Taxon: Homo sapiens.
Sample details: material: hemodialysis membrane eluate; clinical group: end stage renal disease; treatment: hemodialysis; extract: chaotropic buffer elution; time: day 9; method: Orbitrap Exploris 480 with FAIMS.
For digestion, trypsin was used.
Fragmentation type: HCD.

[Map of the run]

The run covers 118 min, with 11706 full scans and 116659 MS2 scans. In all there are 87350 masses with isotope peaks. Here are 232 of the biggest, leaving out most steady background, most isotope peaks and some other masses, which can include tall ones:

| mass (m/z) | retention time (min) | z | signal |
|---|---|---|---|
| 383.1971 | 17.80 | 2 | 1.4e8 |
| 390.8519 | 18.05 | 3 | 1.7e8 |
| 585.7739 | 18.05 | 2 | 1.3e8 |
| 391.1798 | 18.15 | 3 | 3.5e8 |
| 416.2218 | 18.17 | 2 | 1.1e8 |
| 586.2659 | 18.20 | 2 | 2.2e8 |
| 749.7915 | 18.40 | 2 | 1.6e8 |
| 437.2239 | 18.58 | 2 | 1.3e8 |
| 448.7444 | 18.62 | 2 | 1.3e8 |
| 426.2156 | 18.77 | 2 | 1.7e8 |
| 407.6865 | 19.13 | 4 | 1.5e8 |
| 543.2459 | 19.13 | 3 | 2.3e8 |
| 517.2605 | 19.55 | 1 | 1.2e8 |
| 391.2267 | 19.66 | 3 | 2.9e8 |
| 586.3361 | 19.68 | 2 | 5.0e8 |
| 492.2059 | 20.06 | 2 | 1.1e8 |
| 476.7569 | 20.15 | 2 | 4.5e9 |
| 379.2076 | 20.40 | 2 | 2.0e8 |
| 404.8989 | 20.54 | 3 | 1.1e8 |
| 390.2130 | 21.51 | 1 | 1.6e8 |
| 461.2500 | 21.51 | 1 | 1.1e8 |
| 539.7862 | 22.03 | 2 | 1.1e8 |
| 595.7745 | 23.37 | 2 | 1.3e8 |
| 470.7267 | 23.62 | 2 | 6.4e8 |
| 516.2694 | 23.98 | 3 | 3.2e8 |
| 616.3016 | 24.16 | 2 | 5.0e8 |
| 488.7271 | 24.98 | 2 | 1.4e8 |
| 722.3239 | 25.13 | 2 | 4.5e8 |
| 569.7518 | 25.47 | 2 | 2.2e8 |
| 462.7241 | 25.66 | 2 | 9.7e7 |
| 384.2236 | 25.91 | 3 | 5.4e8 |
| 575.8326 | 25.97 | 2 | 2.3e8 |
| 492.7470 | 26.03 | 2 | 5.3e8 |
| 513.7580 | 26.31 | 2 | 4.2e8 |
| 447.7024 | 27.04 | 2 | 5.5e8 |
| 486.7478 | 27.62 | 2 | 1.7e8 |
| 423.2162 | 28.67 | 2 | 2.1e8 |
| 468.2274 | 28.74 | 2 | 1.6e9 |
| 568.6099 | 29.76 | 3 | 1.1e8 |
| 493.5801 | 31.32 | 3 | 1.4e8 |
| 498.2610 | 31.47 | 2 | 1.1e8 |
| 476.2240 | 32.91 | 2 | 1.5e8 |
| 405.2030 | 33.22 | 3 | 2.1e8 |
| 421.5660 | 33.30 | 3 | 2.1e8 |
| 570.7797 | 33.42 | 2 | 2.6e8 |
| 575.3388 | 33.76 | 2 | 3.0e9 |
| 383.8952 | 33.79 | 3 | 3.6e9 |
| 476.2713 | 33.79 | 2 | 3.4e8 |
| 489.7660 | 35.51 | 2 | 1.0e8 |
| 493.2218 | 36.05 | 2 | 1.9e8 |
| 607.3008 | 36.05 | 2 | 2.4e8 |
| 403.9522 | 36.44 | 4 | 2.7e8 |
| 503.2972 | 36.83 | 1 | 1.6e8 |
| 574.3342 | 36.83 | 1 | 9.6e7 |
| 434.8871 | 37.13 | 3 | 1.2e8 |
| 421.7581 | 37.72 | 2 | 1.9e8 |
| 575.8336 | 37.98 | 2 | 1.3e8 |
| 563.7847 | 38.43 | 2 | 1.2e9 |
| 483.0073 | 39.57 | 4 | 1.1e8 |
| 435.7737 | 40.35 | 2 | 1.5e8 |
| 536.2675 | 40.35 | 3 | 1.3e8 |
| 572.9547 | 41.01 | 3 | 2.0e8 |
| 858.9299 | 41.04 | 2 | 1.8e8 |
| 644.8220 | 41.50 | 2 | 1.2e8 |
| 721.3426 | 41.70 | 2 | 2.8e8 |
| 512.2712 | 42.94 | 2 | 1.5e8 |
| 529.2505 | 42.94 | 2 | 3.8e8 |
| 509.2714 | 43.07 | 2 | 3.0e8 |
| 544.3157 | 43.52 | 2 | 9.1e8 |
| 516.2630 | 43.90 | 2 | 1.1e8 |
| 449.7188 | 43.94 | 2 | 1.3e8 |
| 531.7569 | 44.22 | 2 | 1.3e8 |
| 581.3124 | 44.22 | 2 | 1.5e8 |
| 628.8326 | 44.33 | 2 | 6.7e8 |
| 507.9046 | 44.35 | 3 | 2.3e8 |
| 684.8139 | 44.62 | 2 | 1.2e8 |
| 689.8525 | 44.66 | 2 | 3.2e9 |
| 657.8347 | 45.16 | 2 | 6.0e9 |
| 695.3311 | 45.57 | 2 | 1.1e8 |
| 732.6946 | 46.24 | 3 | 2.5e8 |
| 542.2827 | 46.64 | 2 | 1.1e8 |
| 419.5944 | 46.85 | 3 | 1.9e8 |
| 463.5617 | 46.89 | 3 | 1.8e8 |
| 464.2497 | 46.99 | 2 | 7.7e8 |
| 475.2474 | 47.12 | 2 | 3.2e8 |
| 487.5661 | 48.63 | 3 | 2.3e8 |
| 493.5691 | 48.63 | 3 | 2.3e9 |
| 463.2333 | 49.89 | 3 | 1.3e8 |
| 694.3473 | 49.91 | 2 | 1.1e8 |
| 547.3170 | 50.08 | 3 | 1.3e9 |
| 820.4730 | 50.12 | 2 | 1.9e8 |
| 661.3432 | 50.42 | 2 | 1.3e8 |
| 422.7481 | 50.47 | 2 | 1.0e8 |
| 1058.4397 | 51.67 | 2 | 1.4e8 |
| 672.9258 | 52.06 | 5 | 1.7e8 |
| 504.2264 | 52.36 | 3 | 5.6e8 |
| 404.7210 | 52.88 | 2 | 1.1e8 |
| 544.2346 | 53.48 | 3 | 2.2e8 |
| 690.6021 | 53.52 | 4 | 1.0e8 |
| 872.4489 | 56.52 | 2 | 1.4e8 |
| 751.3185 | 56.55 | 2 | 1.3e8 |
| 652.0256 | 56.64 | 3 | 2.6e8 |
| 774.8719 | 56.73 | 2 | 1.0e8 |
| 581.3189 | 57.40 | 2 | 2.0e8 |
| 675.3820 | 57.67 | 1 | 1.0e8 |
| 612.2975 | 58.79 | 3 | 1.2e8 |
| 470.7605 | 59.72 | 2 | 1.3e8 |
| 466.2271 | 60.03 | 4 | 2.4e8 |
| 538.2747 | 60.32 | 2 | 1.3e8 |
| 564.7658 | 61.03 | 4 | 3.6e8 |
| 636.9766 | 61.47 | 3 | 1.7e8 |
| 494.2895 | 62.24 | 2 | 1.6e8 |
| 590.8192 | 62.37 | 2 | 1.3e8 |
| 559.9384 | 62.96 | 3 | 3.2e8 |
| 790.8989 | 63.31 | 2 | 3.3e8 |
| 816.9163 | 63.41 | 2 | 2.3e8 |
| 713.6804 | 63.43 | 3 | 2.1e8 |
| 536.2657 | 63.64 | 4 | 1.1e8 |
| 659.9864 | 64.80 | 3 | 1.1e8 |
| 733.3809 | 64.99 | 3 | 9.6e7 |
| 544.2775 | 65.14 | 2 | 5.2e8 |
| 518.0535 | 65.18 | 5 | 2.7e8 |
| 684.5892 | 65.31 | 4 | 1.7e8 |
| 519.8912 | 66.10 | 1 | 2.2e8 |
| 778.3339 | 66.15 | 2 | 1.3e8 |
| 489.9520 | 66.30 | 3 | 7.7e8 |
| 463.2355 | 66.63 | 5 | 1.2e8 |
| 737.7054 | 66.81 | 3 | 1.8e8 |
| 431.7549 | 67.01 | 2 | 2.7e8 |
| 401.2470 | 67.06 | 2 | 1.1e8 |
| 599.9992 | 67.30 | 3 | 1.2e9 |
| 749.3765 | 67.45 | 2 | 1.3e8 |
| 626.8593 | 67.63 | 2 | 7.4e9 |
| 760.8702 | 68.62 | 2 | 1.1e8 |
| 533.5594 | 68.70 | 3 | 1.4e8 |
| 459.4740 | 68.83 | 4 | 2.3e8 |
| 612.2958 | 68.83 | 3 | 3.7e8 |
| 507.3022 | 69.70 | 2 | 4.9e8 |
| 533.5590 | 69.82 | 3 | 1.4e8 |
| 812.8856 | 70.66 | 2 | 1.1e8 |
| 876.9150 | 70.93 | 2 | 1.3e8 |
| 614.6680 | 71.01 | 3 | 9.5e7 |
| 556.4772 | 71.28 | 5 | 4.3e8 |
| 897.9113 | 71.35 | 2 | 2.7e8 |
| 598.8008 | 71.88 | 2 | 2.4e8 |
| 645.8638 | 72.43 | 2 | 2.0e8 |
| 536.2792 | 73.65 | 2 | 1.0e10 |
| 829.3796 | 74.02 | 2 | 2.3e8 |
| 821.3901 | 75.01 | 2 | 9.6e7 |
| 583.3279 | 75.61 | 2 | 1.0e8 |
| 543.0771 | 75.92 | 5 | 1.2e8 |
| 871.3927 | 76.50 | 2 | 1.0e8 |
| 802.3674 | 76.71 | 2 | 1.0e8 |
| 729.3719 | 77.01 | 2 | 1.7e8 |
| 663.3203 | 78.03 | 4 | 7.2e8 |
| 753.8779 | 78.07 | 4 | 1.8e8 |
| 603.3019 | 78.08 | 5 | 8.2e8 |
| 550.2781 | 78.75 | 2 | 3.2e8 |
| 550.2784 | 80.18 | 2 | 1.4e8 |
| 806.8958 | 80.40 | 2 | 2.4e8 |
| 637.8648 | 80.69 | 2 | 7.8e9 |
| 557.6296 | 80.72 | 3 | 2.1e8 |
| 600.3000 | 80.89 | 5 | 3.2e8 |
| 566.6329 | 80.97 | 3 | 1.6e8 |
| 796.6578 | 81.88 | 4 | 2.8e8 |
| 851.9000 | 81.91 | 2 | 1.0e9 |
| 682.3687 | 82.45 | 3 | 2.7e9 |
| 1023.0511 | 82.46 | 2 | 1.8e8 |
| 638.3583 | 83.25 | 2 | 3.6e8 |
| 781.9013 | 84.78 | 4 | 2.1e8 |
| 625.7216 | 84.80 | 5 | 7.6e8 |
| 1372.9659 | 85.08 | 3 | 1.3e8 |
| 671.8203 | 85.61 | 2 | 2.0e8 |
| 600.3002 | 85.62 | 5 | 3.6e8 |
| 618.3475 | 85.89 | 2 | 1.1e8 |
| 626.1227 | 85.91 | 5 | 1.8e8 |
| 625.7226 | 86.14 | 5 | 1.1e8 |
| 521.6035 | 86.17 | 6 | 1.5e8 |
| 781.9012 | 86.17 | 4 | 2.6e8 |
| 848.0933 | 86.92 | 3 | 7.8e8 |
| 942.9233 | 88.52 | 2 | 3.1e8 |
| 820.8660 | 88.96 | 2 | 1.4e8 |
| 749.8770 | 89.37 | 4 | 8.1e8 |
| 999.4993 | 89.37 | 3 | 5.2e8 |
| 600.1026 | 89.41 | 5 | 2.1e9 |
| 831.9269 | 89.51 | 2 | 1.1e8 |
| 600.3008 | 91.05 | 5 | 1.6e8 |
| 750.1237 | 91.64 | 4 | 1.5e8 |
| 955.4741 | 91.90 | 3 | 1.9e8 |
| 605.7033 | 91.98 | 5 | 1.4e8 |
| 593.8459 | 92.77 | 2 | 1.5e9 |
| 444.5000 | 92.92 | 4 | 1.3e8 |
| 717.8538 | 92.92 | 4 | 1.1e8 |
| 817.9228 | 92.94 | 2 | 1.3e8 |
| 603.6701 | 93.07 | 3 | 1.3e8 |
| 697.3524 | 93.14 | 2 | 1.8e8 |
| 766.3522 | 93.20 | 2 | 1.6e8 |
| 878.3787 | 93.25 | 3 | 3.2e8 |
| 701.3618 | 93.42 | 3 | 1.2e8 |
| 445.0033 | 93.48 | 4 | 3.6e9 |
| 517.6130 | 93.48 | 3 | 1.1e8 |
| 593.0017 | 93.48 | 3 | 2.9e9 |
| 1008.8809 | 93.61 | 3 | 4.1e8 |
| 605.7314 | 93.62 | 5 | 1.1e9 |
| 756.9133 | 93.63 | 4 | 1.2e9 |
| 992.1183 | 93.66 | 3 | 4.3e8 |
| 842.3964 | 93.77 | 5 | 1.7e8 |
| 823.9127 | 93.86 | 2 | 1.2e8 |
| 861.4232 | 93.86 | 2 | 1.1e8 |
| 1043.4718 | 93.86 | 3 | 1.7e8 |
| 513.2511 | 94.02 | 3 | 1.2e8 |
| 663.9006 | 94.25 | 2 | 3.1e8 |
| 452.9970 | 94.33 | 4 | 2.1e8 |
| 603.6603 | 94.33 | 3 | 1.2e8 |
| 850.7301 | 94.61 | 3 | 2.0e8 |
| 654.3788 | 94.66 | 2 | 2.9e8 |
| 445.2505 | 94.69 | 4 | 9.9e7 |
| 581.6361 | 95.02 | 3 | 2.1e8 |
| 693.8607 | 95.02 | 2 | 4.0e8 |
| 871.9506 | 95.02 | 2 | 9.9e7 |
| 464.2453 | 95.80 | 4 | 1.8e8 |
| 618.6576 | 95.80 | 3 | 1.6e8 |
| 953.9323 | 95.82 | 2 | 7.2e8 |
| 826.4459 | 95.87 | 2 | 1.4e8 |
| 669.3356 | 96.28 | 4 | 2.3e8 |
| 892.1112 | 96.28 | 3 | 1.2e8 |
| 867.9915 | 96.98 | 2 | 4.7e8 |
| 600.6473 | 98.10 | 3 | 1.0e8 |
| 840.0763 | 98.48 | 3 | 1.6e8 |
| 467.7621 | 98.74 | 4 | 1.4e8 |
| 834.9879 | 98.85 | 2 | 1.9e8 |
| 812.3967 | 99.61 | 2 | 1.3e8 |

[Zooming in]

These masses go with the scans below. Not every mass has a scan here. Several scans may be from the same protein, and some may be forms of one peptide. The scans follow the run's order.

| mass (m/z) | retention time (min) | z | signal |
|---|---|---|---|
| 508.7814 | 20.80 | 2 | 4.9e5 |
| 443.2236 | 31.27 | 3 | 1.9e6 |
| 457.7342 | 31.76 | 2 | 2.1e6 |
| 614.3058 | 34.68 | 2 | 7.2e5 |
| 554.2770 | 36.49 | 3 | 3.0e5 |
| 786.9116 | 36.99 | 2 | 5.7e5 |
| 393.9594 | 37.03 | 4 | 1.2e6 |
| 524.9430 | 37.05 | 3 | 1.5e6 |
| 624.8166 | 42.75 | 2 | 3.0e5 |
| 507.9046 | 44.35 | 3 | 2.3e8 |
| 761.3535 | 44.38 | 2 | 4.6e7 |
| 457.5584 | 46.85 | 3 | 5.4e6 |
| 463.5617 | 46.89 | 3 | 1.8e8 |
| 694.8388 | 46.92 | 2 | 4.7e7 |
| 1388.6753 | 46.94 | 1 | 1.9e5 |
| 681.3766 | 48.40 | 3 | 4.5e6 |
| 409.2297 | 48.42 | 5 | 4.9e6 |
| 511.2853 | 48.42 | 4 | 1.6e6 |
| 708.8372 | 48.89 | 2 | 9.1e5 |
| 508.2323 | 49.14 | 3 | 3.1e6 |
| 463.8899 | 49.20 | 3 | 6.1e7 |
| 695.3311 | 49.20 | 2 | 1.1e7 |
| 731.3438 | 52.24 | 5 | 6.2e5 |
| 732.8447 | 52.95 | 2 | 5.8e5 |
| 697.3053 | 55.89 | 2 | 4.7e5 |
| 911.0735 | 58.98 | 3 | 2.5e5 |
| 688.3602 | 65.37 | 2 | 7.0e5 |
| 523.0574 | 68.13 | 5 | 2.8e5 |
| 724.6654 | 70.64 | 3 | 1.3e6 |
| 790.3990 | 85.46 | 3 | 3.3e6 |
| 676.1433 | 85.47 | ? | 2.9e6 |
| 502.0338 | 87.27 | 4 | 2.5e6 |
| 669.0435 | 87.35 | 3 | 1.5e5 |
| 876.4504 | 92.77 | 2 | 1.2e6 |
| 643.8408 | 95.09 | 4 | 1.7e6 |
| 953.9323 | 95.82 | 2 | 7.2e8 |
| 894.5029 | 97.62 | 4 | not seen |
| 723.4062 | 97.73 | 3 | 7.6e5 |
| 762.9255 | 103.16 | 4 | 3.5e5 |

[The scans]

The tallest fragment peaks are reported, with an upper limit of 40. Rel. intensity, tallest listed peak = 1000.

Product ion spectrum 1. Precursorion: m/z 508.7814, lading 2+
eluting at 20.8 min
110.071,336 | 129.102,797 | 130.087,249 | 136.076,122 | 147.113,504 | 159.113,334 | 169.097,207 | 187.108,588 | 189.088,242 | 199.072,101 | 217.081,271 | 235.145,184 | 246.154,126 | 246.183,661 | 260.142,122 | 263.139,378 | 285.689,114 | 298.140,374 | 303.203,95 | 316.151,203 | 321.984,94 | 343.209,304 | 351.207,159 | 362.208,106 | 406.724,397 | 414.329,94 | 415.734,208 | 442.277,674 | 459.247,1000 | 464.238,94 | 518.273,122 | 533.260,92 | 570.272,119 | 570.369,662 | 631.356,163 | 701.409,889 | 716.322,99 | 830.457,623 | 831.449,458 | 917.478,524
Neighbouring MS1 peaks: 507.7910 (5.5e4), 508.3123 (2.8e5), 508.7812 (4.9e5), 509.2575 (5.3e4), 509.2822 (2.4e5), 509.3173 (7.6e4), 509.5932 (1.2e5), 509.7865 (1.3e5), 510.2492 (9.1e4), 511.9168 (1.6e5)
Rank 1: VSEMKVRPA
Conf.: 99%
Other contenders: none close
Source protein: Ficolin-2 (FCN2, Q15485) (or a close relative)
Fragment annotation: 459.25 y8 2+; 701.41 y6; 442.28 y4; 570.37 y5; 830.46 b7; 187.11 b2; 917.48 y8; 406.72 b7-H2O 2+; 298.14 b3-H2O; 159.11 a2; 343.21 y3; 217.08 SE internal; 189.09 SE-CO internal; 415.73 b7 2+; 169.10 b2-H2O; 316.15 b3; 351.21 y6 2+; 260.14 MK internal; 285.69 y5 2+; 199.07 SE-H2O internal

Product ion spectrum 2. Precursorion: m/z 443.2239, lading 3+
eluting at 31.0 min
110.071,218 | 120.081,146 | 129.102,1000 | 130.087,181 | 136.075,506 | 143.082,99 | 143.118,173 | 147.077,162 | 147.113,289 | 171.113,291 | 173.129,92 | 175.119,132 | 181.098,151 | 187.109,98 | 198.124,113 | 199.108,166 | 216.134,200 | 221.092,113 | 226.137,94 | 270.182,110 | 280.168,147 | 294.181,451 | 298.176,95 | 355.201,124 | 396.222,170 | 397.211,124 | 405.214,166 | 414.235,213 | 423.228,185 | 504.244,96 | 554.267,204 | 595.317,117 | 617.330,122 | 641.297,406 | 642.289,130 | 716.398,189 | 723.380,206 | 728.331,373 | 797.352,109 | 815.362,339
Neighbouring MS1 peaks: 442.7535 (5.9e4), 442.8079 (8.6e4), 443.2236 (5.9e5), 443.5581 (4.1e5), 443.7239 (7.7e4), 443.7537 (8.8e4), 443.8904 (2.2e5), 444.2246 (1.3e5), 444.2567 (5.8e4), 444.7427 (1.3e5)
Rank 1: SKPTVSSSMEFK
Conf.: 99%
Other contenders: none close
Source protein: Apolipoprotein B-100 (APOB, P04114)
Fragment annotation: 129.10 y1-H2O; 294.18 y2; 641.30 y5; 728.33 y6; 815.36 y7; 147.11 y1; 414.24 b4; 554.27 y4; 216.13 b2; 423.23 y3; 130.09 y1-NH3; 396.22 b4-H2O; 199.11 b2-NH3; 405.21 y3-H2O; 280.17 PTV-H2O internal; 120.08 imm F; 397.21 b4-NH3; 198.12 b2-H2O; 797.35 y7-H2O; 187.11 VS internal; 298.18 PTV internal

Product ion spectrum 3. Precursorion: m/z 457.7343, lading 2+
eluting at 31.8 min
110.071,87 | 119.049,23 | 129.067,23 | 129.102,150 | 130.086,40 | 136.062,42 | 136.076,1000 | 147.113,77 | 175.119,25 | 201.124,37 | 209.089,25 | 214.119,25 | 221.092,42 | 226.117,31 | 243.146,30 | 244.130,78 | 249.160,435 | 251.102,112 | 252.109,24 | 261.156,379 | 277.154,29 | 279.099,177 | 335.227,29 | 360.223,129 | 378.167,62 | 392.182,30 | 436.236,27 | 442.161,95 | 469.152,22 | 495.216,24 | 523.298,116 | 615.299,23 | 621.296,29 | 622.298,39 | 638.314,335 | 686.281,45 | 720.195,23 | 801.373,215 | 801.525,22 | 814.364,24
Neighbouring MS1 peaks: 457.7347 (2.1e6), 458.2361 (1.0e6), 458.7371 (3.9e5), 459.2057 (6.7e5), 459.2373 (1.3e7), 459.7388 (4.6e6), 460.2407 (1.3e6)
Rank 1: LYDYVNK
Conf.: 99%
Other contenders: none close
Source protein: Apolipoprotein B-100 (APOB, P04114)
Fragment annotation: 136.08 imm Y; 249.16 a2; 261.16 y2; 638.31 y5; 801.37 y6; 279.10 YD internal; 129.10 y1-H2O; 360.22 y3; 251.10 YD-CO internal; 442.16 YDY internal; 244.13 y2-NH3; 147.11 y1; 378.17 DYV internal; 130.09 y1-NH3; 392.18 b3; 243.15 y2-H2O; 277.15 b2; 214.12 VN internal

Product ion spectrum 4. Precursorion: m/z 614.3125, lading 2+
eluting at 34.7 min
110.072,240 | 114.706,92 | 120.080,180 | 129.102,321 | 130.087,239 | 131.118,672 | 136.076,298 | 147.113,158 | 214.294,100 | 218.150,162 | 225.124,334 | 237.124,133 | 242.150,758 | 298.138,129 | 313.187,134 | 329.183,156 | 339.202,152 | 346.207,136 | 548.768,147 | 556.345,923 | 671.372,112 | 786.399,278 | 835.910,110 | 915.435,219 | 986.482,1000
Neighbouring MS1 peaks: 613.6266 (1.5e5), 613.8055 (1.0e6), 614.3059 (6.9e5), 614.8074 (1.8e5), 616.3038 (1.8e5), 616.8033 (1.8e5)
Rank 1: LQAEDDPLQAK
Conf.: 99%
Other contenders: none close
Source protein: Defensin-6 (DEFA6, Q01524)
Fragment annotation: 986.48 y9; 556.35 y5; 242.15 b2; 225.12 b2-NH3; 129.10 y1-H2O; 786.40 y7; 130.09 y1-NH3; 915.44 y8; 218.15 y2; 147.11 y1; 329.18 y3-NH3; 339.20 PLQ internal; 548.77 y10-H2O 2+; 346.21 y3; 313.19 b3; 671.37 y6

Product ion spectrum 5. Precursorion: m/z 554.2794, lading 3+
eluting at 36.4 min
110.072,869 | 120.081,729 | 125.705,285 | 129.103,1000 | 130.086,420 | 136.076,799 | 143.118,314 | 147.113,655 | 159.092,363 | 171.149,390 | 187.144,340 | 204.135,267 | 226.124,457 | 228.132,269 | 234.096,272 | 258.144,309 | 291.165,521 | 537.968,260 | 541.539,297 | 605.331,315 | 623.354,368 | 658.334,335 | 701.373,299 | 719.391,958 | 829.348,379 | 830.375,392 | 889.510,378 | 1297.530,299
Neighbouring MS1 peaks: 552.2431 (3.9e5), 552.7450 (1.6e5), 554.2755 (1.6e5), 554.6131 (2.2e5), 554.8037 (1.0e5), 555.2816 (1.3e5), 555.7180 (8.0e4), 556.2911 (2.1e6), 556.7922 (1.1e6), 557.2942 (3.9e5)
Rank 1: GTHGSFANGINWKSGK
Conf.: 90%
Other contenders: none close
Source protein: Ficolin-2 (FCN2, Q15485)
Fragment annotation: 129.10 y1-H2O; 719.39 y6; 110.07 imm H; 120.08 imm F; 147.11 y1; 291.17 y3; 130.09 y1-NH3; 829.35 b9; 159.09 imm W; 605.33 y5; 701.37 y6-H2O; 204.14 y2

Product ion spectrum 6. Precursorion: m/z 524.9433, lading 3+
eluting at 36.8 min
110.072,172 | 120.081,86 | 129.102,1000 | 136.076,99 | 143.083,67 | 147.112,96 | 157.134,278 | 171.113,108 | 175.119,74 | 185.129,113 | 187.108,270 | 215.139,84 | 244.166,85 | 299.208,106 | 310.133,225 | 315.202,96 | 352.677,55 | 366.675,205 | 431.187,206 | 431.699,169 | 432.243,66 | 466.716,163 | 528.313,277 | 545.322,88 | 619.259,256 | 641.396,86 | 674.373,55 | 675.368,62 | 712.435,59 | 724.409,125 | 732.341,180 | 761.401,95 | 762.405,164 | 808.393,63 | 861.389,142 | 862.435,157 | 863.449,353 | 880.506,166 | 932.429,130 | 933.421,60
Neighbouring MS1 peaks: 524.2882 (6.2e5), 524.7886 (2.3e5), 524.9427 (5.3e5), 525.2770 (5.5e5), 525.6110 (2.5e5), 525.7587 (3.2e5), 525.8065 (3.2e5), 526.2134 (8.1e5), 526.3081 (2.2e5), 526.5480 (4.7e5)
Rank 1: HSHAGELEALGGVKPA
Conf.: 90%
Other contenders: none close
Source protein: Band 3 anion transport protein (SLC4A1, P02730)
Fragment annotation: 528.31 y6; 187.11 y2; 619.26 b6; 310.13 b6 2+; 366.68 b7 2+; 732.34 b7; 110.07 imm H; 466.72 b9 2+; 861.39 b8; 932.43 b9; 315.20 y3; 641.40 y7; 712.44 y8

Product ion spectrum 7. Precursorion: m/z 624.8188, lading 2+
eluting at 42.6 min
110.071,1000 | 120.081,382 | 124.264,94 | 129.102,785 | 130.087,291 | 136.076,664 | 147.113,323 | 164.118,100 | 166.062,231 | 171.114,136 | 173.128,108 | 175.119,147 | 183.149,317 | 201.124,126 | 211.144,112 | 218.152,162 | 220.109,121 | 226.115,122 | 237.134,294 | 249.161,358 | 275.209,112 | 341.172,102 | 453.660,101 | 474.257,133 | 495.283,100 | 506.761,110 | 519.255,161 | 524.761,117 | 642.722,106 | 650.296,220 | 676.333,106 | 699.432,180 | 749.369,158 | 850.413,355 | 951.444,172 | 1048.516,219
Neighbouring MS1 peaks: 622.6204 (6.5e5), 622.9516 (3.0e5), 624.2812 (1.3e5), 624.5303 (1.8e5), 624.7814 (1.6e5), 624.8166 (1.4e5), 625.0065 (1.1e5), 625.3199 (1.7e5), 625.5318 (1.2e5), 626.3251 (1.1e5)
Rank 1: LSPTTVMSEGAR
Conf.: 99%
Other contenders: none close
Source protein: Flavin reductase (NADPH) (BLVRB, P30043)
Fragment annotation: 850.41 y8; 650.30 y6; 1048.52 y10; 519.26 y5; 749.37 y7; 175.12 y1; 201.12 b2; 524.76 y10 2+; 173.13 a2

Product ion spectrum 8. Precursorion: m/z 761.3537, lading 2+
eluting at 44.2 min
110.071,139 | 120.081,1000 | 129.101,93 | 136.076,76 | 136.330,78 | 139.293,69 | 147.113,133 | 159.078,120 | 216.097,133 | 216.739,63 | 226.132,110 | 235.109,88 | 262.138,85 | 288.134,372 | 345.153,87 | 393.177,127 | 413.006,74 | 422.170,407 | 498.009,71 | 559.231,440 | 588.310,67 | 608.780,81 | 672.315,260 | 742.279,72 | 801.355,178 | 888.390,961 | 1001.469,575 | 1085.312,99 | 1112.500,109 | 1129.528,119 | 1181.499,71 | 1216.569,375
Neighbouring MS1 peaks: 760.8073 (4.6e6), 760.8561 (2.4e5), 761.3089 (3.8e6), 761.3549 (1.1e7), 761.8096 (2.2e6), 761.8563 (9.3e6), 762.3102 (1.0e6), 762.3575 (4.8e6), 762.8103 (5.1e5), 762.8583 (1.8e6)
Rank 1: GTFSQLSELHC[+57.0215]DK
Conf.: 99%
Other contenders: none close
Source protein: Hemoglobin subunit delta (HBD, P02042) (or a close relative)
Fragment annotation: 120.08 imm F; 888.39 y7; 1001.47 y8; 559.23 y4; 422.17 y3; 1216.57 y10; 288.13 b3-H2O; 672.32 y5; 801.36 y6; 110.07 imm H; 147.11 y1; 216.10 SQ internal; 393.18 b4; 159.08 b2; 1129.53 y9; 1112.50 y9-NH3; 129.10 y1-H2O; 235.11 FS internal; 262.14 y2; 608.78 y10 2+

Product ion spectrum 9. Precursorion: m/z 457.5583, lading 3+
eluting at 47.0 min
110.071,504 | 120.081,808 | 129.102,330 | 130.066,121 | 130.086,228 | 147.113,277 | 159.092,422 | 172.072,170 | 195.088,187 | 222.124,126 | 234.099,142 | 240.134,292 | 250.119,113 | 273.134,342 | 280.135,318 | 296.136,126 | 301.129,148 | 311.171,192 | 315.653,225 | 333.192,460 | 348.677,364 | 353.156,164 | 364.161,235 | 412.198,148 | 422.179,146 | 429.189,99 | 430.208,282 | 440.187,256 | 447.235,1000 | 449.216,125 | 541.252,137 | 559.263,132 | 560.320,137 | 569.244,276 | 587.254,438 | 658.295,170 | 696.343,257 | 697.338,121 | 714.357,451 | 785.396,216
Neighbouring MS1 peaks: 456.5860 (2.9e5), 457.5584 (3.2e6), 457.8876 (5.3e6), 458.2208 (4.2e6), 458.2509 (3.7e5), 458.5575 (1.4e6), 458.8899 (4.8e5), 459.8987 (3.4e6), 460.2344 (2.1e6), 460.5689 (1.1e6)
Rank 1: unknown

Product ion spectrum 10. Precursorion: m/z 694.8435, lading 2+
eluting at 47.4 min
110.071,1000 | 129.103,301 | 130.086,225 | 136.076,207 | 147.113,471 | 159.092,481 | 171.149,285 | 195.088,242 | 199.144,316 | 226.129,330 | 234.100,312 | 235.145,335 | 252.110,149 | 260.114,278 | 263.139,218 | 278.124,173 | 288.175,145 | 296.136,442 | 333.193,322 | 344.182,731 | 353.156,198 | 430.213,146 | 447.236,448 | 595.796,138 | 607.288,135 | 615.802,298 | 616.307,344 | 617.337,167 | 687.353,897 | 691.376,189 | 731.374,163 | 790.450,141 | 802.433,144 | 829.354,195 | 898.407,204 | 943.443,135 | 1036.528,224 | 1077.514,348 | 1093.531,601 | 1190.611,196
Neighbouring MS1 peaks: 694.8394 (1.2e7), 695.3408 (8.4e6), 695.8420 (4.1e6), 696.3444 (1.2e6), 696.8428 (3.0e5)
Relative to scan 5, this peptide measures about 272.14 Da lighter. The peaks in common include that scan's b9 and y1. Moved by the same mass: that scan's y5 to 333.19 (y2 here), y6 to 447.24 (y3 here).
Rank 1: GTHGSFANGINWK
Conf.: 99%
Other contenders: none close
Source protein: Ficolin-2 (FCN2, Q15485)
Fragment annotation: 110.07 imm H; 1093.53 y10; 159.09 imm W; 147.11 y1; 447.24 y3; 296.14 b3; 616.31 y11 2+ 13C; 333.19 y2; 129.10 y1-H2O; 615.80 y11 2+; 195.09 HG internal; 130.09 y1-NH3; 1036.53 y9; 353.16 b4; 829.35 b9; 278.12 b3-H2O; 617.34 y5; 731.37 y6; 430.21 y3-NH3; 802.43 y7; 607.29 y11-NH3 2+

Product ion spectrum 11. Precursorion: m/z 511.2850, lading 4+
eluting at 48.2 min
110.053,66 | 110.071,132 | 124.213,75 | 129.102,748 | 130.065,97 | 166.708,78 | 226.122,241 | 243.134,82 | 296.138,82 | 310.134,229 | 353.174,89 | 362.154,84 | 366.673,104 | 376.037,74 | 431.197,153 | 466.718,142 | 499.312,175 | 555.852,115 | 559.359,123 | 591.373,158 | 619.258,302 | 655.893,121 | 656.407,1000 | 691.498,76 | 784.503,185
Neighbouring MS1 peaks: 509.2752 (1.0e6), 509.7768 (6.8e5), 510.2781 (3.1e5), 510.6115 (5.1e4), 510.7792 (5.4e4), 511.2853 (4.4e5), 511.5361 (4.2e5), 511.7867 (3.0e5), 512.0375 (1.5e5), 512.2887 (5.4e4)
Against scan 6, this peptide measures about 469.30 Da heavier. Recurring here: that scan's b6, b6 2+, b7 2+ and b9 2+. Moved by the same mass: scan 6's y2 to 656.41 (y6 here), y3 to 784.50 (y7 here).
Rank 1: HSHAGELEALGGVKPAVLTR
Conf.: 90%
Other contenders: none close
Source protein: Band 3 anion transport protein (SLC4A1, P02730)
Fragment annotation: 656.41 y6; 619.26 b6; 310.13 b6 2+; 784.50 y7; 499.31 y10 2+; 591.37 y12 2+; 431.20 b8 2+; 466.72 b9 2+; 110.07 imm H; 559.36 y5; 655.89 y13 2+; 555.85 y11 2+; 366.67 b7 2+; 362.15 b3; 296.14 SHA internal; 243.13 EL internal

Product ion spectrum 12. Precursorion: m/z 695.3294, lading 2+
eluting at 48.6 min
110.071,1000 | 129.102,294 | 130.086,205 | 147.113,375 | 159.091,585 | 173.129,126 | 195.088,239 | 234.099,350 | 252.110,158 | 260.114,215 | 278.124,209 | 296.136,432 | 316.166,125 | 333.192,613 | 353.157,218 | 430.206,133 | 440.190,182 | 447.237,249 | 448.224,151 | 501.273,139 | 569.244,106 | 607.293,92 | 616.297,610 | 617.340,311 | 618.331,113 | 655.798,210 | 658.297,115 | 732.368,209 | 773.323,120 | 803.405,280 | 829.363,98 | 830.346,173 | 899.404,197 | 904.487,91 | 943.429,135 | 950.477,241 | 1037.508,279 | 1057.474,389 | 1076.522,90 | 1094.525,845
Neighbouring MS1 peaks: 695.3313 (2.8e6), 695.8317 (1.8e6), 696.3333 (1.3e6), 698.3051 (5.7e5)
Compared with scan 10, the neutral mass is about 0.97 Da heavier. The peaks in common include scan 10's b3, b4, y1, y2, y3 and y5. Moved by the same mass, divided by the ion's charge: that scan's b9 to 830.35, y7 to 803.41, y9 to 1037.51, y10 to 1094.53, y11 2+ to 616.30.
Rank 1: GTHGSFAN[+0.9840]GINWK
Conf.: 99%
Other contenders: none close
Source protein: Ficolin-2 (FCN2, Q15485)
Fragment annotation: 110.07 imm H; 1094.53 y10; 333.19 y2; 616.30 y11 2+; 159.09 imm W; 296.14 b3; 1057.47 b11; 147.11 y1; 617.34 y5; 129.10 y1-H2O; 803.41 y7; 1037.51 y9; 447.24 y3; 950.48 y8; 195.09 HG internal; 353.16 b4; 278.12 b3-H2O; 732.37 y6; 130.09 y1-NH3; 440.19 b5; 830.35 b9; 943.43 b10; 430.21 y3-NH3; 316.17 y2-NH3; 773.32 b8; 658.30 b7; 569.24 b6-H2O; 607.29 y11-H2O 2+; 1076.52 y10-H2O

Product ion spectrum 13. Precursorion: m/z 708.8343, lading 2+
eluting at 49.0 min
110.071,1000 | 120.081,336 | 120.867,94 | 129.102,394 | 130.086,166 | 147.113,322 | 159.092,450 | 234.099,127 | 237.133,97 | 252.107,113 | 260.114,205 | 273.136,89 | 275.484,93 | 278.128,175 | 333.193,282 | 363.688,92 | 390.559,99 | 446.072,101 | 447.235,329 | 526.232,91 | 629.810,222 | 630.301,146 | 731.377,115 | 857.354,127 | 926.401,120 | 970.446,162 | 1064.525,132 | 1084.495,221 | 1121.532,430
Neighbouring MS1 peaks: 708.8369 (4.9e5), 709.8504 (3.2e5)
Against scan 10, this peptide measures about 27.98 Da heavier. Shared peaks include that scan's y1, y2, y3 and y6. Shifted by that mass: that scan's b9 to 857.35, y9 to 1064.53, y10 to 1121.53.
Rank 1: GTHGS[+27.9949]FANGINWK
Conf.: 85%
Other contenders: none close
Source protein: Ficolin-2 (FCN2, Q15485)
Fragment annotation: 110.07 imm H; 159.09 imm W; 1121.53 y10; 129.10 y1-H2O; 120.08 imm F; 447.24 y3; 147.11 y1; 333.19 y2; 629.81 y11 2+; 1084.50 b11; 278.13 b3-H2O; 130.09 y1-NH3; 970.45 b10; 1064.53 y9; 857.35 b9; 731.38 y6

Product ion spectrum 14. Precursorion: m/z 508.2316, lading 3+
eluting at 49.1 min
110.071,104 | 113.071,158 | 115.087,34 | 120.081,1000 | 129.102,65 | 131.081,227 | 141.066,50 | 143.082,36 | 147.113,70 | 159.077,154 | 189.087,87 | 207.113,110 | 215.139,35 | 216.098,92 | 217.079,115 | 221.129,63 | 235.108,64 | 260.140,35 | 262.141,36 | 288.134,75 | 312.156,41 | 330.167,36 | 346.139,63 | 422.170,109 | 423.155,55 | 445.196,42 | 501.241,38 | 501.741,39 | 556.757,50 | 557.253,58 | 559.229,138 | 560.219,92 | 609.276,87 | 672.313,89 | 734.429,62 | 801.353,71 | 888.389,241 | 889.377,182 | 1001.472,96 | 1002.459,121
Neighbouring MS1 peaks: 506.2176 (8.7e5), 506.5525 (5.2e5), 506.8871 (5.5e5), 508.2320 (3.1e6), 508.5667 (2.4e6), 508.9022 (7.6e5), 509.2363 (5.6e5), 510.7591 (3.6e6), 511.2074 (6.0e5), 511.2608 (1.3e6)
Compared with scan 8, the neutral mass is about 0.98 Da heavier. Recurring here: scan 8's y1, y2, y3, y4, y5, y6, y7 and y8. Moved by the same mass, divided by the ion's charge: scan 8's y10 2+ to 609.28.
Rank 1: GTFSQ[+0.9840]LSELHC[+57.0215]DK
Conf.: 95%
Other contenders: none close
Source protein: Hemoglobin subunit delta (HBD, P02042) (or a close relative)
Fragment annotation: 120.08 imm F; 888.39 y7; 131.08 a2; 159.08 b2; 559.23 y4; 207.11 FS-CO internal; 422.17 y3; 110.07 imm H; 1001.47 y8; 672.31 y5; 609.28 y10 2+; 288.13 b3-H2O; 801.35 y6; 147.11 y1; 129.10 y1-H2O; 235.11 FS internal; 557.25 y9-NH3 2+; 141.07 b2-H2O; 556.76 y9-H2O 2+; 312.16 SQ[+0.9840]L-H2O internal; 501.74 y8 2+ 13C; 501.24 y8 2+; 262.14 y2; 330.17 SQ[+0.9840]L internal

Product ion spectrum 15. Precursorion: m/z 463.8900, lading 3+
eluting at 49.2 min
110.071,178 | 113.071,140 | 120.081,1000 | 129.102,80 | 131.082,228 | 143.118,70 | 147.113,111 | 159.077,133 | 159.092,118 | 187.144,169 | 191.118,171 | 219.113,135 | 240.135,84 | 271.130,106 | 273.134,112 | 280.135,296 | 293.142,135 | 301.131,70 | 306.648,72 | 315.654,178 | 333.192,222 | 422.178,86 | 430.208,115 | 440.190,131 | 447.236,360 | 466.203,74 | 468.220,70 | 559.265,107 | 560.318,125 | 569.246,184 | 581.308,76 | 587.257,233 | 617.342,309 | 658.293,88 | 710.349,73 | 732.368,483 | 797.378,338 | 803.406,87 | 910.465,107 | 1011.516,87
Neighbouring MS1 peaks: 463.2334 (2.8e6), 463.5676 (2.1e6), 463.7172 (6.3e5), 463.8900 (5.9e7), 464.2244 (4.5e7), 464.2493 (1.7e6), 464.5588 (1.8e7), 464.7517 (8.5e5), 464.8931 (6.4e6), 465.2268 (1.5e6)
Same neutral mass as scan 12, in a different charge state. Recurring here: that scan's b5, b7, y1, y2, y3, y5, y6 and y7.
Rank 1: GTHGSFAN[+0.9840]GINWK
Conf.: 99%
Other contenders: none close
Source protein: Ficolin-2 (FCN2, Q15485)
Fragment annotation: 120.08 imm F; 732.37 y6; 447.24 y3; 617.34 y5; 587.26 b6; 131.08 a2; 333.19 y2; 569.25 b6-H2O; 110.07 imm H; 191.12 FA-CO internal; 219.11 FA internal; 159.08 b2; 440.19 b5; 560.32 y4; 159.09 imm W; 430.21 y3-NH3; 273.13 NW-CO internal; 147.11 y1; 559.27 a6; 658.29 b7; 803.41 y7; 422.18 b5-H2O; 129.10 y1-H2O; 301.13 NW internal

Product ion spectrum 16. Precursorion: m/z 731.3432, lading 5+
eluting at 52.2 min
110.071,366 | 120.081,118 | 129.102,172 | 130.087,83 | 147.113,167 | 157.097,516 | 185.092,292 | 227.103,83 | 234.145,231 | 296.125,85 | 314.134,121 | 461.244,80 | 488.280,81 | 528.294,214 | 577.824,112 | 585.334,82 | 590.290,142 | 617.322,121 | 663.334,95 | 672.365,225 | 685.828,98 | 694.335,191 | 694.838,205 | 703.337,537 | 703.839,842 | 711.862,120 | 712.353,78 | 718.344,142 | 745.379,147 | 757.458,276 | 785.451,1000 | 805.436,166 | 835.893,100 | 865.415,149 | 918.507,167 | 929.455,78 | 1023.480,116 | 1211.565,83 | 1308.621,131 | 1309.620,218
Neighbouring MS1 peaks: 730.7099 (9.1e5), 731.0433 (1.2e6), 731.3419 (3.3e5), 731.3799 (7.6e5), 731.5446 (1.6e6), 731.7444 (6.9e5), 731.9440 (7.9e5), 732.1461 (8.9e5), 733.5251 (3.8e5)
Rank 1: SPEGEQEDRPGLHAYEKEDSDEVHLEELSLSK
Conf.: 90%
Other contenders: none close
Source protein: Lymphocyte-specific protein 1 (LSP1, P33241)
Fragment annotation: 157.10 a2; 110.07 imm H; 185.09 b2; 234.15 y2; 528.29 y9 2+; 129.10 y1-H2O; 918.51 y8; 147.11 y1; 805.44 y7; 865.42 y15 2+; 314.13 b3; 577.82 y10 2+; 296.13 b3-H2O; 130.09 y1-NH3; 929.46 y16 2+
Looks chimeric with: RLLSDSLPPSTGTFQEAQSR [z=3] - 461.24 y4; 585.33 b5; 590.29 y5; 672.37 b6; 718.34 y6; 785.45 b7; 1023.48 y9; 1211.57 y11; 1308.62 y12

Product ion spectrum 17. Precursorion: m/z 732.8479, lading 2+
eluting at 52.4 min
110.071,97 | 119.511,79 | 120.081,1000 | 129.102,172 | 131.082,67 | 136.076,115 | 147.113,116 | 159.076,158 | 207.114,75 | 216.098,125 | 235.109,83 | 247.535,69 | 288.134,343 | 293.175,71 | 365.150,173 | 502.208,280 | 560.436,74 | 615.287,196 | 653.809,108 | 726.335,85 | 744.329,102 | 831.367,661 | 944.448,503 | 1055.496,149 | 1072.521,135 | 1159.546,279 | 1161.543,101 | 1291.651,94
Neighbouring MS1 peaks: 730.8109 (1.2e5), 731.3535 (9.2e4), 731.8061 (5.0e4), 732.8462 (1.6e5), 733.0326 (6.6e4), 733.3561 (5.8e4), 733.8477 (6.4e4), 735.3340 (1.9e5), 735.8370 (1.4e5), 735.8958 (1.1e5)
Compared with scan 8, the neutral mass is about 57.01 Da lighter. The peaks in common include scan 8's b2 and y1. Moved by the same mass: scan 8's y3 to 365.15, y4 to 502.21, y6 to 744.33, y7 to 831.37, y8 to 944.45.
Rank 1: GTFSQLSELHCDK
Conf.: 99%
Other contenders: none close
Source protein: Hemoglobin subunit delta (HBD, P02042) (or a close relative)
Fragment annotation: 120.08 imm F; 831.37 y7; 944.45 y8; 288.13 b3-H2O; 502.21 y4; 1159.55 y10; 615.29 y5; 365.15 y3; 129.10 y1-H2O; 159.08 b2; 216.10 SQ internal; 147.11 y1; 653.81 y11 2+; 744.33 y6; 110.07 imm H; 235.11 FS internal; 207.11 FS-CO internal; 131.08 a2

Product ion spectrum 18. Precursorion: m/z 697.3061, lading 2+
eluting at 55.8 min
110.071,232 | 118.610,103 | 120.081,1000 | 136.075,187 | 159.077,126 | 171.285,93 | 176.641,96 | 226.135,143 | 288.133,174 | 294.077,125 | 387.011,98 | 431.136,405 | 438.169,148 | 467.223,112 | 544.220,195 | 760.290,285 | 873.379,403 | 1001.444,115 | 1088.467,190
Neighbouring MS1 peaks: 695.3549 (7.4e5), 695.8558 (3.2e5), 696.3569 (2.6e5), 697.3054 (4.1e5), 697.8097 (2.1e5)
Compared with scan 17, the neutral mass is about 71.08 Da lighter. Recurring here: scan 17's b2. Moved by the same mass: that scan's y7 to 760.29 (y6 here), y8 to 873.38 (y7 here), y10 to 1088.47 (y9 here).
Rank 1: GTFSQLSELHC[+57.0215]D
Conf.: 99%
Other contenders: none close
Source protein: Hemoglobin subunit delta (HBD, P02042) (or a close relative)
Fragment annotation: 120.08 imm F; 431.14 y3; 873.38 y7; 760.29 y6; 110.07 imm H; 544.22 y4; 1088.47 y9; 288.13 b3-H2O; 159.08 b2; 294.08 y2; 1001.44 y8; 467.22 SELH internal

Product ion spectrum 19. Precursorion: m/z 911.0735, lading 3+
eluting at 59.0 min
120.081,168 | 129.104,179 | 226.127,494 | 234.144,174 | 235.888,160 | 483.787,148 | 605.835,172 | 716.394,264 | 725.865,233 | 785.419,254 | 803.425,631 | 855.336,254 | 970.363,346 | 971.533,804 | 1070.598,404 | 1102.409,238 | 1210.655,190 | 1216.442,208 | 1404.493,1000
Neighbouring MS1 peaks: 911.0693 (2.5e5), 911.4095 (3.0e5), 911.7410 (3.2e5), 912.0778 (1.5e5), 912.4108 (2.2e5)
Rank 1: KGISTSAASPAVGTVGMDMDEDDDFSK
Conf.: 90%
Other contenders: none close
Source protein: Apolipoprotein B-100 (APOB, P04114)
Fragment annotation: 1404.49 y12; 803.43 b9; 970.36 y8; 716.39 b8; 785.42 b9-H2O; 855.34 y7; 1216.44 y10; 129.10 y1-H2O; 234.14 y2; 120.08 imm F

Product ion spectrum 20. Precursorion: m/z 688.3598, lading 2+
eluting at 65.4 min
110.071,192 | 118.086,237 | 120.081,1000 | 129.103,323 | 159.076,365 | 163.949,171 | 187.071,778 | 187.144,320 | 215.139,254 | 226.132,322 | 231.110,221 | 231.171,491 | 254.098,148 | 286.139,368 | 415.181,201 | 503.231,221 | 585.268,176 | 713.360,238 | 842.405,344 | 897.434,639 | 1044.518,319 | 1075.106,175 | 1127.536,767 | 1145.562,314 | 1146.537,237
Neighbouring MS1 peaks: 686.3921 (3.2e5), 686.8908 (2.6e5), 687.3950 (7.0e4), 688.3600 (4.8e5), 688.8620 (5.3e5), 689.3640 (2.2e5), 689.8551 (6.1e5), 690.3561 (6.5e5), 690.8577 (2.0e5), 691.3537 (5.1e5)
Rank 1: DAVEKPQEFTIV
Conf.: 99%
Other contenders: none close
Source protein: Apolipoprotein B-100 (APOB, P04114)
Fragment annotation: 120.08 imm F; 187.07 b2; 1127.54 b10-H2O; 897.43 b8; 231.17 y2; 286.14 b3; 159.08 a2; 187.14 TI-CO internal; 1044.52 b9; 1145.56 b10; 215.14 TI internal; 118.09 y1; 415.18 b4

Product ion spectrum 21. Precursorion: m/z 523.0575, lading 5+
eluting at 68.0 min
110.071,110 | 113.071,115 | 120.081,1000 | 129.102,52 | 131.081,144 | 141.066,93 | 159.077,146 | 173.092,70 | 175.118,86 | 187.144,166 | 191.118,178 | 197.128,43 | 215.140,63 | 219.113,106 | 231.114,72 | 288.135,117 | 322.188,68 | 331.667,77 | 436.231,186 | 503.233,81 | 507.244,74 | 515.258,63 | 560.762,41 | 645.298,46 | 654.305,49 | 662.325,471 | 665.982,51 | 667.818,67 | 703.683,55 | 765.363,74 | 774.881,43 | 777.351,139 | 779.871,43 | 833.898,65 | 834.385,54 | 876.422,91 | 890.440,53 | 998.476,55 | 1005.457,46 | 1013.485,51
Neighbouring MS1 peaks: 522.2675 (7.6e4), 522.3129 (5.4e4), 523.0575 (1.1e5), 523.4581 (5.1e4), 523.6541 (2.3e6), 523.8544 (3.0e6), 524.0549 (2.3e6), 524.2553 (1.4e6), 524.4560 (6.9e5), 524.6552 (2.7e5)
Rank 1: GTFS[-18.0106]QLSELHC[+57.0215]DKLHVDPENFR
Conf.: 65%
Other contenders: GTFSQLS[-18.0106]ELHC[+57.0215]DKLHVDPENFR (prob. 5%); GTFSQLSE[-18.0106]LHC[+57.0215]DKLHVDPENFR (prob. 5%); GT[-18.0106]FSQLSELHC[+57.0215]DKLHVDPENFR (prob. 5%)
Source protein: Hemoglobin subunit delta (HBD, P02042) (or a close relative)
Fragment annotation under the best match: 120.08 imm F; 662.33 y5; 436.23 y3; 159.08 b2; 131.08 a2; 777.35 y6; 288.14 b3-H2O; 110.07 imm H; 141.07 b2-H2O; 876.42 y7; 175.12 y1; 503.23 b5; 331.67 y5 2+; 765.36 y12 2+; 507.24 y8 2+; 322.19 y2; 833.90 y13 2+; 703.68 y17 3+; 998.48 y16 2+; 890.44 y14 2+; 665.98 y16 3+; 1013.49 y8; 645.30 y5-NH3

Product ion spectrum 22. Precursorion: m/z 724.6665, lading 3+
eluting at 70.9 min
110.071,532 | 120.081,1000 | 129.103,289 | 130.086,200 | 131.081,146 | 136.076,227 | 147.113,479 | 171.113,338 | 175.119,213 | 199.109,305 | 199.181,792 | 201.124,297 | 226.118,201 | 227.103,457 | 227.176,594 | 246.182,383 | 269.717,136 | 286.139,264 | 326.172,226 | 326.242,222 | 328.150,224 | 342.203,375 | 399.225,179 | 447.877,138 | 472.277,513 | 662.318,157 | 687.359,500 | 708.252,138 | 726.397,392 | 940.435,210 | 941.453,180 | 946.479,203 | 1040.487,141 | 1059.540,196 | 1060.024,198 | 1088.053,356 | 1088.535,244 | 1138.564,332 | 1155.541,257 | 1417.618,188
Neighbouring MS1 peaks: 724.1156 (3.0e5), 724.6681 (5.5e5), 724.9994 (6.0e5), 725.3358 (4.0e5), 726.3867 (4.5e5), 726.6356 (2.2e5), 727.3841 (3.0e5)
Rank 1: unidentified

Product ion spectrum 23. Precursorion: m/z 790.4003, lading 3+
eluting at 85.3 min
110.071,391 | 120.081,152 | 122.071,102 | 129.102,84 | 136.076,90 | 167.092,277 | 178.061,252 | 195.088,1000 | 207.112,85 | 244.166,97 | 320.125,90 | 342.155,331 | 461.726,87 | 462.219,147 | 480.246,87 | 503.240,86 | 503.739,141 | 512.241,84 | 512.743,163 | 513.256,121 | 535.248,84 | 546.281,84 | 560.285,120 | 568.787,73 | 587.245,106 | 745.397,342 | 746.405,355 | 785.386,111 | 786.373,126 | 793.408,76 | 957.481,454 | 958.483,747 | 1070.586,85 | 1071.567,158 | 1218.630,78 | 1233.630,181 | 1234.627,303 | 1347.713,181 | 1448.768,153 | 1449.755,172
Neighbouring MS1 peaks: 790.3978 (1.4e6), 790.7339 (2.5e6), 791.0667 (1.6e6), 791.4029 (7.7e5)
Rank 1: no confident match

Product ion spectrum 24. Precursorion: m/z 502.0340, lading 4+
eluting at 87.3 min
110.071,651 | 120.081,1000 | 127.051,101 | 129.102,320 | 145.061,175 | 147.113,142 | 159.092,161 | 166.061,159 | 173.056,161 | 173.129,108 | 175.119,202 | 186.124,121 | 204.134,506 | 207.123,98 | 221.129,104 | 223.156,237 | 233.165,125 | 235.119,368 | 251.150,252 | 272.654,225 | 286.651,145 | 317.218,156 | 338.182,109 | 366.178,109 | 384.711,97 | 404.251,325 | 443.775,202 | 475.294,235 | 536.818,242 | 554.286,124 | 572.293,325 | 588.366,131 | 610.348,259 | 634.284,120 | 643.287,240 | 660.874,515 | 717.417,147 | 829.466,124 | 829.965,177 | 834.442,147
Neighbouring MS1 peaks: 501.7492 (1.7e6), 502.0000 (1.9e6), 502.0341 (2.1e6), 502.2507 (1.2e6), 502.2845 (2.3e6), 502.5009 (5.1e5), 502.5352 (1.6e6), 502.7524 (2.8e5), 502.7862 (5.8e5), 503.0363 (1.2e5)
Rank 1: PHLSHLTFWSLLELRR
Conf.: 99%
Other contenders: none close
Source protein: Band 3 anion transport protein (SLC4A1, P02730)
Fragment annotation: 120.08 imm F; 110.07 imm H; 660.87 y10 2+; 235.12 b2; 572.29 b5; 610.35 y9 2+; 251.15 HL internal; 536.82 y8 2+; 223.16 HL-CO internal; 175.12 y1; 443.78 y7 2+; 829.97 y13 2+ 13C; 159.09 imm W; 717.42 y11 2+; 286.65 b5 2+; 554.29 b5-H2O; 829.47 y13 2+; 338.18 HLS internal; 207.12 a2; 384.71 b7-H2O 2+

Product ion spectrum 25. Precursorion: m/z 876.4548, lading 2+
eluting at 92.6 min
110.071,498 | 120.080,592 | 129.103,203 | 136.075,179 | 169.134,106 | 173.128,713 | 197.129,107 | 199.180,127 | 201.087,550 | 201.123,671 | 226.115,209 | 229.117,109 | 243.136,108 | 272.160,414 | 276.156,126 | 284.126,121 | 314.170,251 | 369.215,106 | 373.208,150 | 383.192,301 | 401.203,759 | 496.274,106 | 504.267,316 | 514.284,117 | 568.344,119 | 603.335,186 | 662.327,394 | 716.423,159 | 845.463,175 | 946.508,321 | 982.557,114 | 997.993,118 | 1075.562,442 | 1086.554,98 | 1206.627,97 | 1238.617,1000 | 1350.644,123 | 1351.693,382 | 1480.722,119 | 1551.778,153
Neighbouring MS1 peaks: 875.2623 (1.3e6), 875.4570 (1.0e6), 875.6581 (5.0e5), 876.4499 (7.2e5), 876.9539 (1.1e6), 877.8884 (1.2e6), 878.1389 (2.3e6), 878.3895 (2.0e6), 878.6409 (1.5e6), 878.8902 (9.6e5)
Rank 1: SIAEIYETELVDIEK
Conf.: 99%
Other contenders: none close
Source protein: Alpha-soluble NSF attachment protein (NAPA, P54920)
Fragment annotation: 1238.62 y10; 401.20 b4; 173.13 a2; 201.12 b2; 201.09 AE internal; 1075.56 y9; 272.16 b3; 1351.69 y11; 946.51 y8; 504.27 y4; 383.19 b4-H2O; 314.17 IAE internal; 129.10 y1-H2O; 603.34 y5; 136.08 imm Y; 845.46 y7; 716.42 y6; 1551.78 y13; 373.21 a4; 276.16 y2; 514.28 b5; 229.12 DI internal; 243.14 EI internal; 496.27 b5-H2O

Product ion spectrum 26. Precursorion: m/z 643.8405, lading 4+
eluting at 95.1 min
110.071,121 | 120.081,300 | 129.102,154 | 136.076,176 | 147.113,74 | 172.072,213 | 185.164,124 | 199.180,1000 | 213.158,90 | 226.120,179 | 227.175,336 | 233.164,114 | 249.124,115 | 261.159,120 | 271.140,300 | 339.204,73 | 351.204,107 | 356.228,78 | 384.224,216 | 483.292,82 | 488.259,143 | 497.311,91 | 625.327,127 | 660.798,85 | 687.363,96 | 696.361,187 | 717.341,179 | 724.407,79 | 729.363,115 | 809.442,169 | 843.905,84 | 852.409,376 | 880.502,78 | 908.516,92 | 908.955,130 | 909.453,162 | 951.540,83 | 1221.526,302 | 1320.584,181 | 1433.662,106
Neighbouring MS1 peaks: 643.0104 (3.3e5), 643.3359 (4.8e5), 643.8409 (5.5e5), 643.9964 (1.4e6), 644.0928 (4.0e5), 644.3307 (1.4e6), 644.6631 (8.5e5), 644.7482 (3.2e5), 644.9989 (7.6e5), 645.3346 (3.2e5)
Rank 1: EFTPQMQAAYQKVVAGVANALAHK
Conf.: 60%
Other contenders: none close
Source protein: Hemoglobin subunit delta (HBD, P02042) (or a close relative), if the peptide is right
Fragment annotation: 120.08 imm F; 136.08 imm Y; 129.10 y1-H2O; 110.07 imm H; 249.12 a2; 951.54 y10; 724.41 y7; 880.50 y9; 147.11 y1

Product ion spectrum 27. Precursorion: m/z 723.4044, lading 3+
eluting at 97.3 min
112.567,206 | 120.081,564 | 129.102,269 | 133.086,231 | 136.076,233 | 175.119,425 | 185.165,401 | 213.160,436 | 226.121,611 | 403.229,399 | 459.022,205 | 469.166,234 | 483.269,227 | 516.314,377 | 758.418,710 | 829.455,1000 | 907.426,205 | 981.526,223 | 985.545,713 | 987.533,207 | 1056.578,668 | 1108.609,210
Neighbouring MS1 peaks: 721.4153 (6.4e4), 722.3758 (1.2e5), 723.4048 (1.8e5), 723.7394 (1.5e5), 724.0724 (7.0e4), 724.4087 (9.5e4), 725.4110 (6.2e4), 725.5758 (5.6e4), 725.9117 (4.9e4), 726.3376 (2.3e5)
Rank 1: VLLDLQETSLAGVANQLLDR
Conf.: 90%
Other contenders: none close
Source protein: Band 3 anion transport protein (SLC4A1, P02730)
Fragment annotation: 829.46 y7; 985.55 y9; 758.42 y6; 1056.58 y10; 213.16 b2; 175.12 y1; 185.17 a2; 403.23 y3; 516.31 y4; 981.53 b9-H2O

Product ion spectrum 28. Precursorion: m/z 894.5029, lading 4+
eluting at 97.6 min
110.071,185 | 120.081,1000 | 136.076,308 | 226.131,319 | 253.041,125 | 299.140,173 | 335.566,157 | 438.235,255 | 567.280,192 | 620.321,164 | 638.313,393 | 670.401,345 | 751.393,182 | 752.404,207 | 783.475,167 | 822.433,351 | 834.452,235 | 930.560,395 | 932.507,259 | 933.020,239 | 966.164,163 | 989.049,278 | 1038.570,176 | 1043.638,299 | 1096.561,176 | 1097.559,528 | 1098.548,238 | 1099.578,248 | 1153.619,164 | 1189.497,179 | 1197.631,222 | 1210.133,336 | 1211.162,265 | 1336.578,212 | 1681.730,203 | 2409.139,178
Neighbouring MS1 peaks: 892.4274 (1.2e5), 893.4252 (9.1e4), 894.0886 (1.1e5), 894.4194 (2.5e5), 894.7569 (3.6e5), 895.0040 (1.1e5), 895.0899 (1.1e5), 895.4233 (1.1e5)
Rank 1: LNSQRLVFNRPFLMFIVDNNILFLGKVNRP
Conf.: 90%
Other contenders: none close
Source protein: Plasma serine protease inhibitor (SERPINA5, P05154)
Fragment annotation: 120.08 imm F; 930.56 y8; 670.40 y6; 1210.13 b20 2+; 1043.64 y9; 989.05 b16 2+; 932.51 b15 2+; 1038.57 b17 2+; 783.48 y7

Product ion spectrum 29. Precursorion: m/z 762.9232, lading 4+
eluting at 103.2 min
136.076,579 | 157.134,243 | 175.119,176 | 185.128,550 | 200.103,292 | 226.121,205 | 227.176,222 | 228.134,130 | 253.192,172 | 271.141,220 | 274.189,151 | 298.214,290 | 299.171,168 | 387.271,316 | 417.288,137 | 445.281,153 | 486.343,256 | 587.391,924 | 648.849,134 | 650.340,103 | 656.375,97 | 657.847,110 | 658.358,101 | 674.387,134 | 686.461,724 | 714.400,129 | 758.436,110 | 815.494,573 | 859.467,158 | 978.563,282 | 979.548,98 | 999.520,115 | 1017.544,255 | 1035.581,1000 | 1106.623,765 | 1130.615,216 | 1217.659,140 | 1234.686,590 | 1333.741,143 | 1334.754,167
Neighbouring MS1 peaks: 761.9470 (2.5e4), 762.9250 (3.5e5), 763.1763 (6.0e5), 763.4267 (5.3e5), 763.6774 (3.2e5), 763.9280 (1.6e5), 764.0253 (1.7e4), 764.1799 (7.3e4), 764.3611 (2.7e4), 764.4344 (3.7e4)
Rank 1: IAIFGATGQTGLTTLAQAVQAGYEVTVLVR
Conf.: 99%
Other contenders: none close
Source protein: Flavin reductase (NADPH) (BLVRB, P30043)
Fragment annotation: 1035.58 y9; 587.39 y5; 1106.62 y10; 686.46 y6; 1234.69 y11; 136.08 imm Y; 815.49 y7; 185.13 b2; 387.27 y3; 200.10 AQ internal; 298.21 b3; 978.56 y8; 486.34 y4; 1017.54 b11; 157.13 a2; 271.14 AQA internal; 1130.62 b12; 175.12 y1; 299.17 QAV internal; 1334.75 y12 13C; 859.47 b9; 445.28 b4; 274.19 y2; 1333.74 y12; 1217.66 y11-NH3; 417.29 a4; 674.39 b7; 228.13 VQ internal; 999.52 b11-H2O; 656.38 b7-H2O

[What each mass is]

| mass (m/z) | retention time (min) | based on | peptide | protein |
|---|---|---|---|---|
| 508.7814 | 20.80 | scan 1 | VSEMKVRPA | FCN2 (or a close relative) |
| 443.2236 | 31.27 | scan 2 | SKPTVSSSMEFK | APOB |
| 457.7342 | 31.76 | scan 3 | LYDYVNK | APOB |
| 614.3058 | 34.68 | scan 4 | LQAEDDPLQAK | DEFA6 |
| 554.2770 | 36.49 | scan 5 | GTHGSFANGINWKSGK | FCN2 |
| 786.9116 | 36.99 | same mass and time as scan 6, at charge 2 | HSHAGELEALGGVKPA | SLC4A1 |
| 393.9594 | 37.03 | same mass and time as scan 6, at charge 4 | HSHAGELEALGGVKPA | SLC4A1 |
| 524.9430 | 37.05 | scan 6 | HSHAGELEALGGVKPA | SLC4A1 |
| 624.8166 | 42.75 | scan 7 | LSPTTVMSEGAR | BLVRB |
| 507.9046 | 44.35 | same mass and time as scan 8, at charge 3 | GTFSQLSELHC[+57.0215]DK | HBD (or a close relative) |
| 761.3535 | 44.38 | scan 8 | GTFSQLSELHC[+57.0215]DK | HBD (or a close relative) |
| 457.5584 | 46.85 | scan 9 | unassigned | - |
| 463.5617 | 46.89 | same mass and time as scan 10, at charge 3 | GTHGSFANGINWK | FCN2 |
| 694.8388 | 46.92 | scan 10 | GTHGSFANGINWK | FCN2 |
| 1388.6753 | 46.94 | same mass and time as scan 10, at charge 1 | GTHGSFANGINWK | FCN2 |
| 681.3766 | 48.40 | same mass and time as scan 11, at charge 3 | HSHAGELEALGGVKPAVLTR | SLC4A1 |
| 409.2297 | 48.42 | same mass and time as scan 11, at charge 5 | HSHAGELEALGGVKPAVLTR | SLC4A1 |
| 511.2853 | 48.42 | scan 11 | HSHAGELEALGGVKPAVLTR | SLC4A1 |
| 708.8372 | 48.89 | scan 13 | GTHGS[+27.9949]FANGINWK | FCN2 |
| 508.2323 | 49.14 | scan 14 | GTFSQ[+0.9840]LSELHC[+57.0215]DK | HBD (or a close relative) |
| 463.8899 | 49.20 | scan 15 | GTHGSFAN[+0.9840]GINWK | FCN2 |
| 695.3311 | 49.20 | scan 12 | GTHGSFAN[+0.9840]GINWK | FCN2 |
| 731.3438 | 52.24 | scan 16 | SPEGEQEDRPGLHAYEKEDSDEVHLEELSLSK | LSP1 |
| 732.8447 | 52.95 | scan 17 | GTFSQLSELHCDK | HBD (or a close relative) |
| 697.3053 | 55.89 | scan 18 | GTFSQLSELHC[+57.0215]D | HBD (or a close relative) |
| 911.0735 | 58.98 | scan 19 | KGISTSAASPAVGTVGMDMDEDDDFSK | APOB |
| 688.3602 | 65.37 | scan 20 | DAVEKPQEFTIV | APOB |
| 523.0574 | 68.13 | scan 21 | GTFS[-18.0106]QLSELHC[+57.0215]DKLHVDPENFR (site uncertain) | HBD (or a close relative) |
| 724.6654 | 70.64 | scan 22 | unassigned | - |
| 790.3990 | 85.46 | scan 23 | unassigned | - |
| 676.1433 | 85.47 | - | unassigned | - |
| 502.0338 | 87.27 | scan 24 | PHLSHLTFWSLLELRR | SLC4A1 |
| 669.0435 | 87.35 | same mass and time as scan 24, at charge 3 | PHLSHLTFWSLLELRR | SLC4A1 |
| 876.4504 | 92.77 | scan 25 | SIAEIYETELVDIEK | NAPA |
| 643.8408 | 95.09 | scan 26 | EFTPQMQAAYQKVVAGVANALAHK (uncertain) | HBD (or a close relative), if the peptide is right |
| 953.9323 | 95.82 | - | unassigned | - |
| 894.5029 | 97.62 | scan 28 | LNSQRLVFNRPFLMFIVDNNILFLGKVNRP | SERPINA5 |
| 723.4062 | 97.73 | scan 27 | VLLDLQETSLAGVANQLLDR | SLC4A1 |
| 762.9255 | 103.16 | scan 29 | IAIFGATGQTGLTTLAQAVQAGYEVTVLVR | BLVRB |

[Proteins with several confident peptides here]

- Scans 1, 5, 10, 12, 13 and 15: 3 peptides of Ficolin-2 (FCN2, Q15485). These scans cover residues 282-297 and 305-313 of its 313 residues. 1 of the peptides could also come from a close relative.
- Scans 2, 3, 19 and 20: 4 peptides of Apolipoprotein B-100 (APOB, P04114). These scans cover residues 2044-2055, 3450-3461, 3995-4021 and 4081-4087 of its 4563 residues.
- Scans 6, 11, 24 and 27: 4 peptides of Band 3 anion transport protein (SLC4A1, P02730). These scans cover residues 97-112, 119-138 and 161-180 of its 911 residues.
- Scans 7 and 29: 2 peptides of Flavin reductase (NADPH) (BLVRB, P30043). These scans cover residues 6-35 and 81-92 of its 206 residues.
- Scans 8, 14, 17, 18 and 21: 3 peptides of Hemoglobin subunit delta (HBD, P02042). These scans cover residues 84-105 of its 147 residues. Scan 26 may belong here too.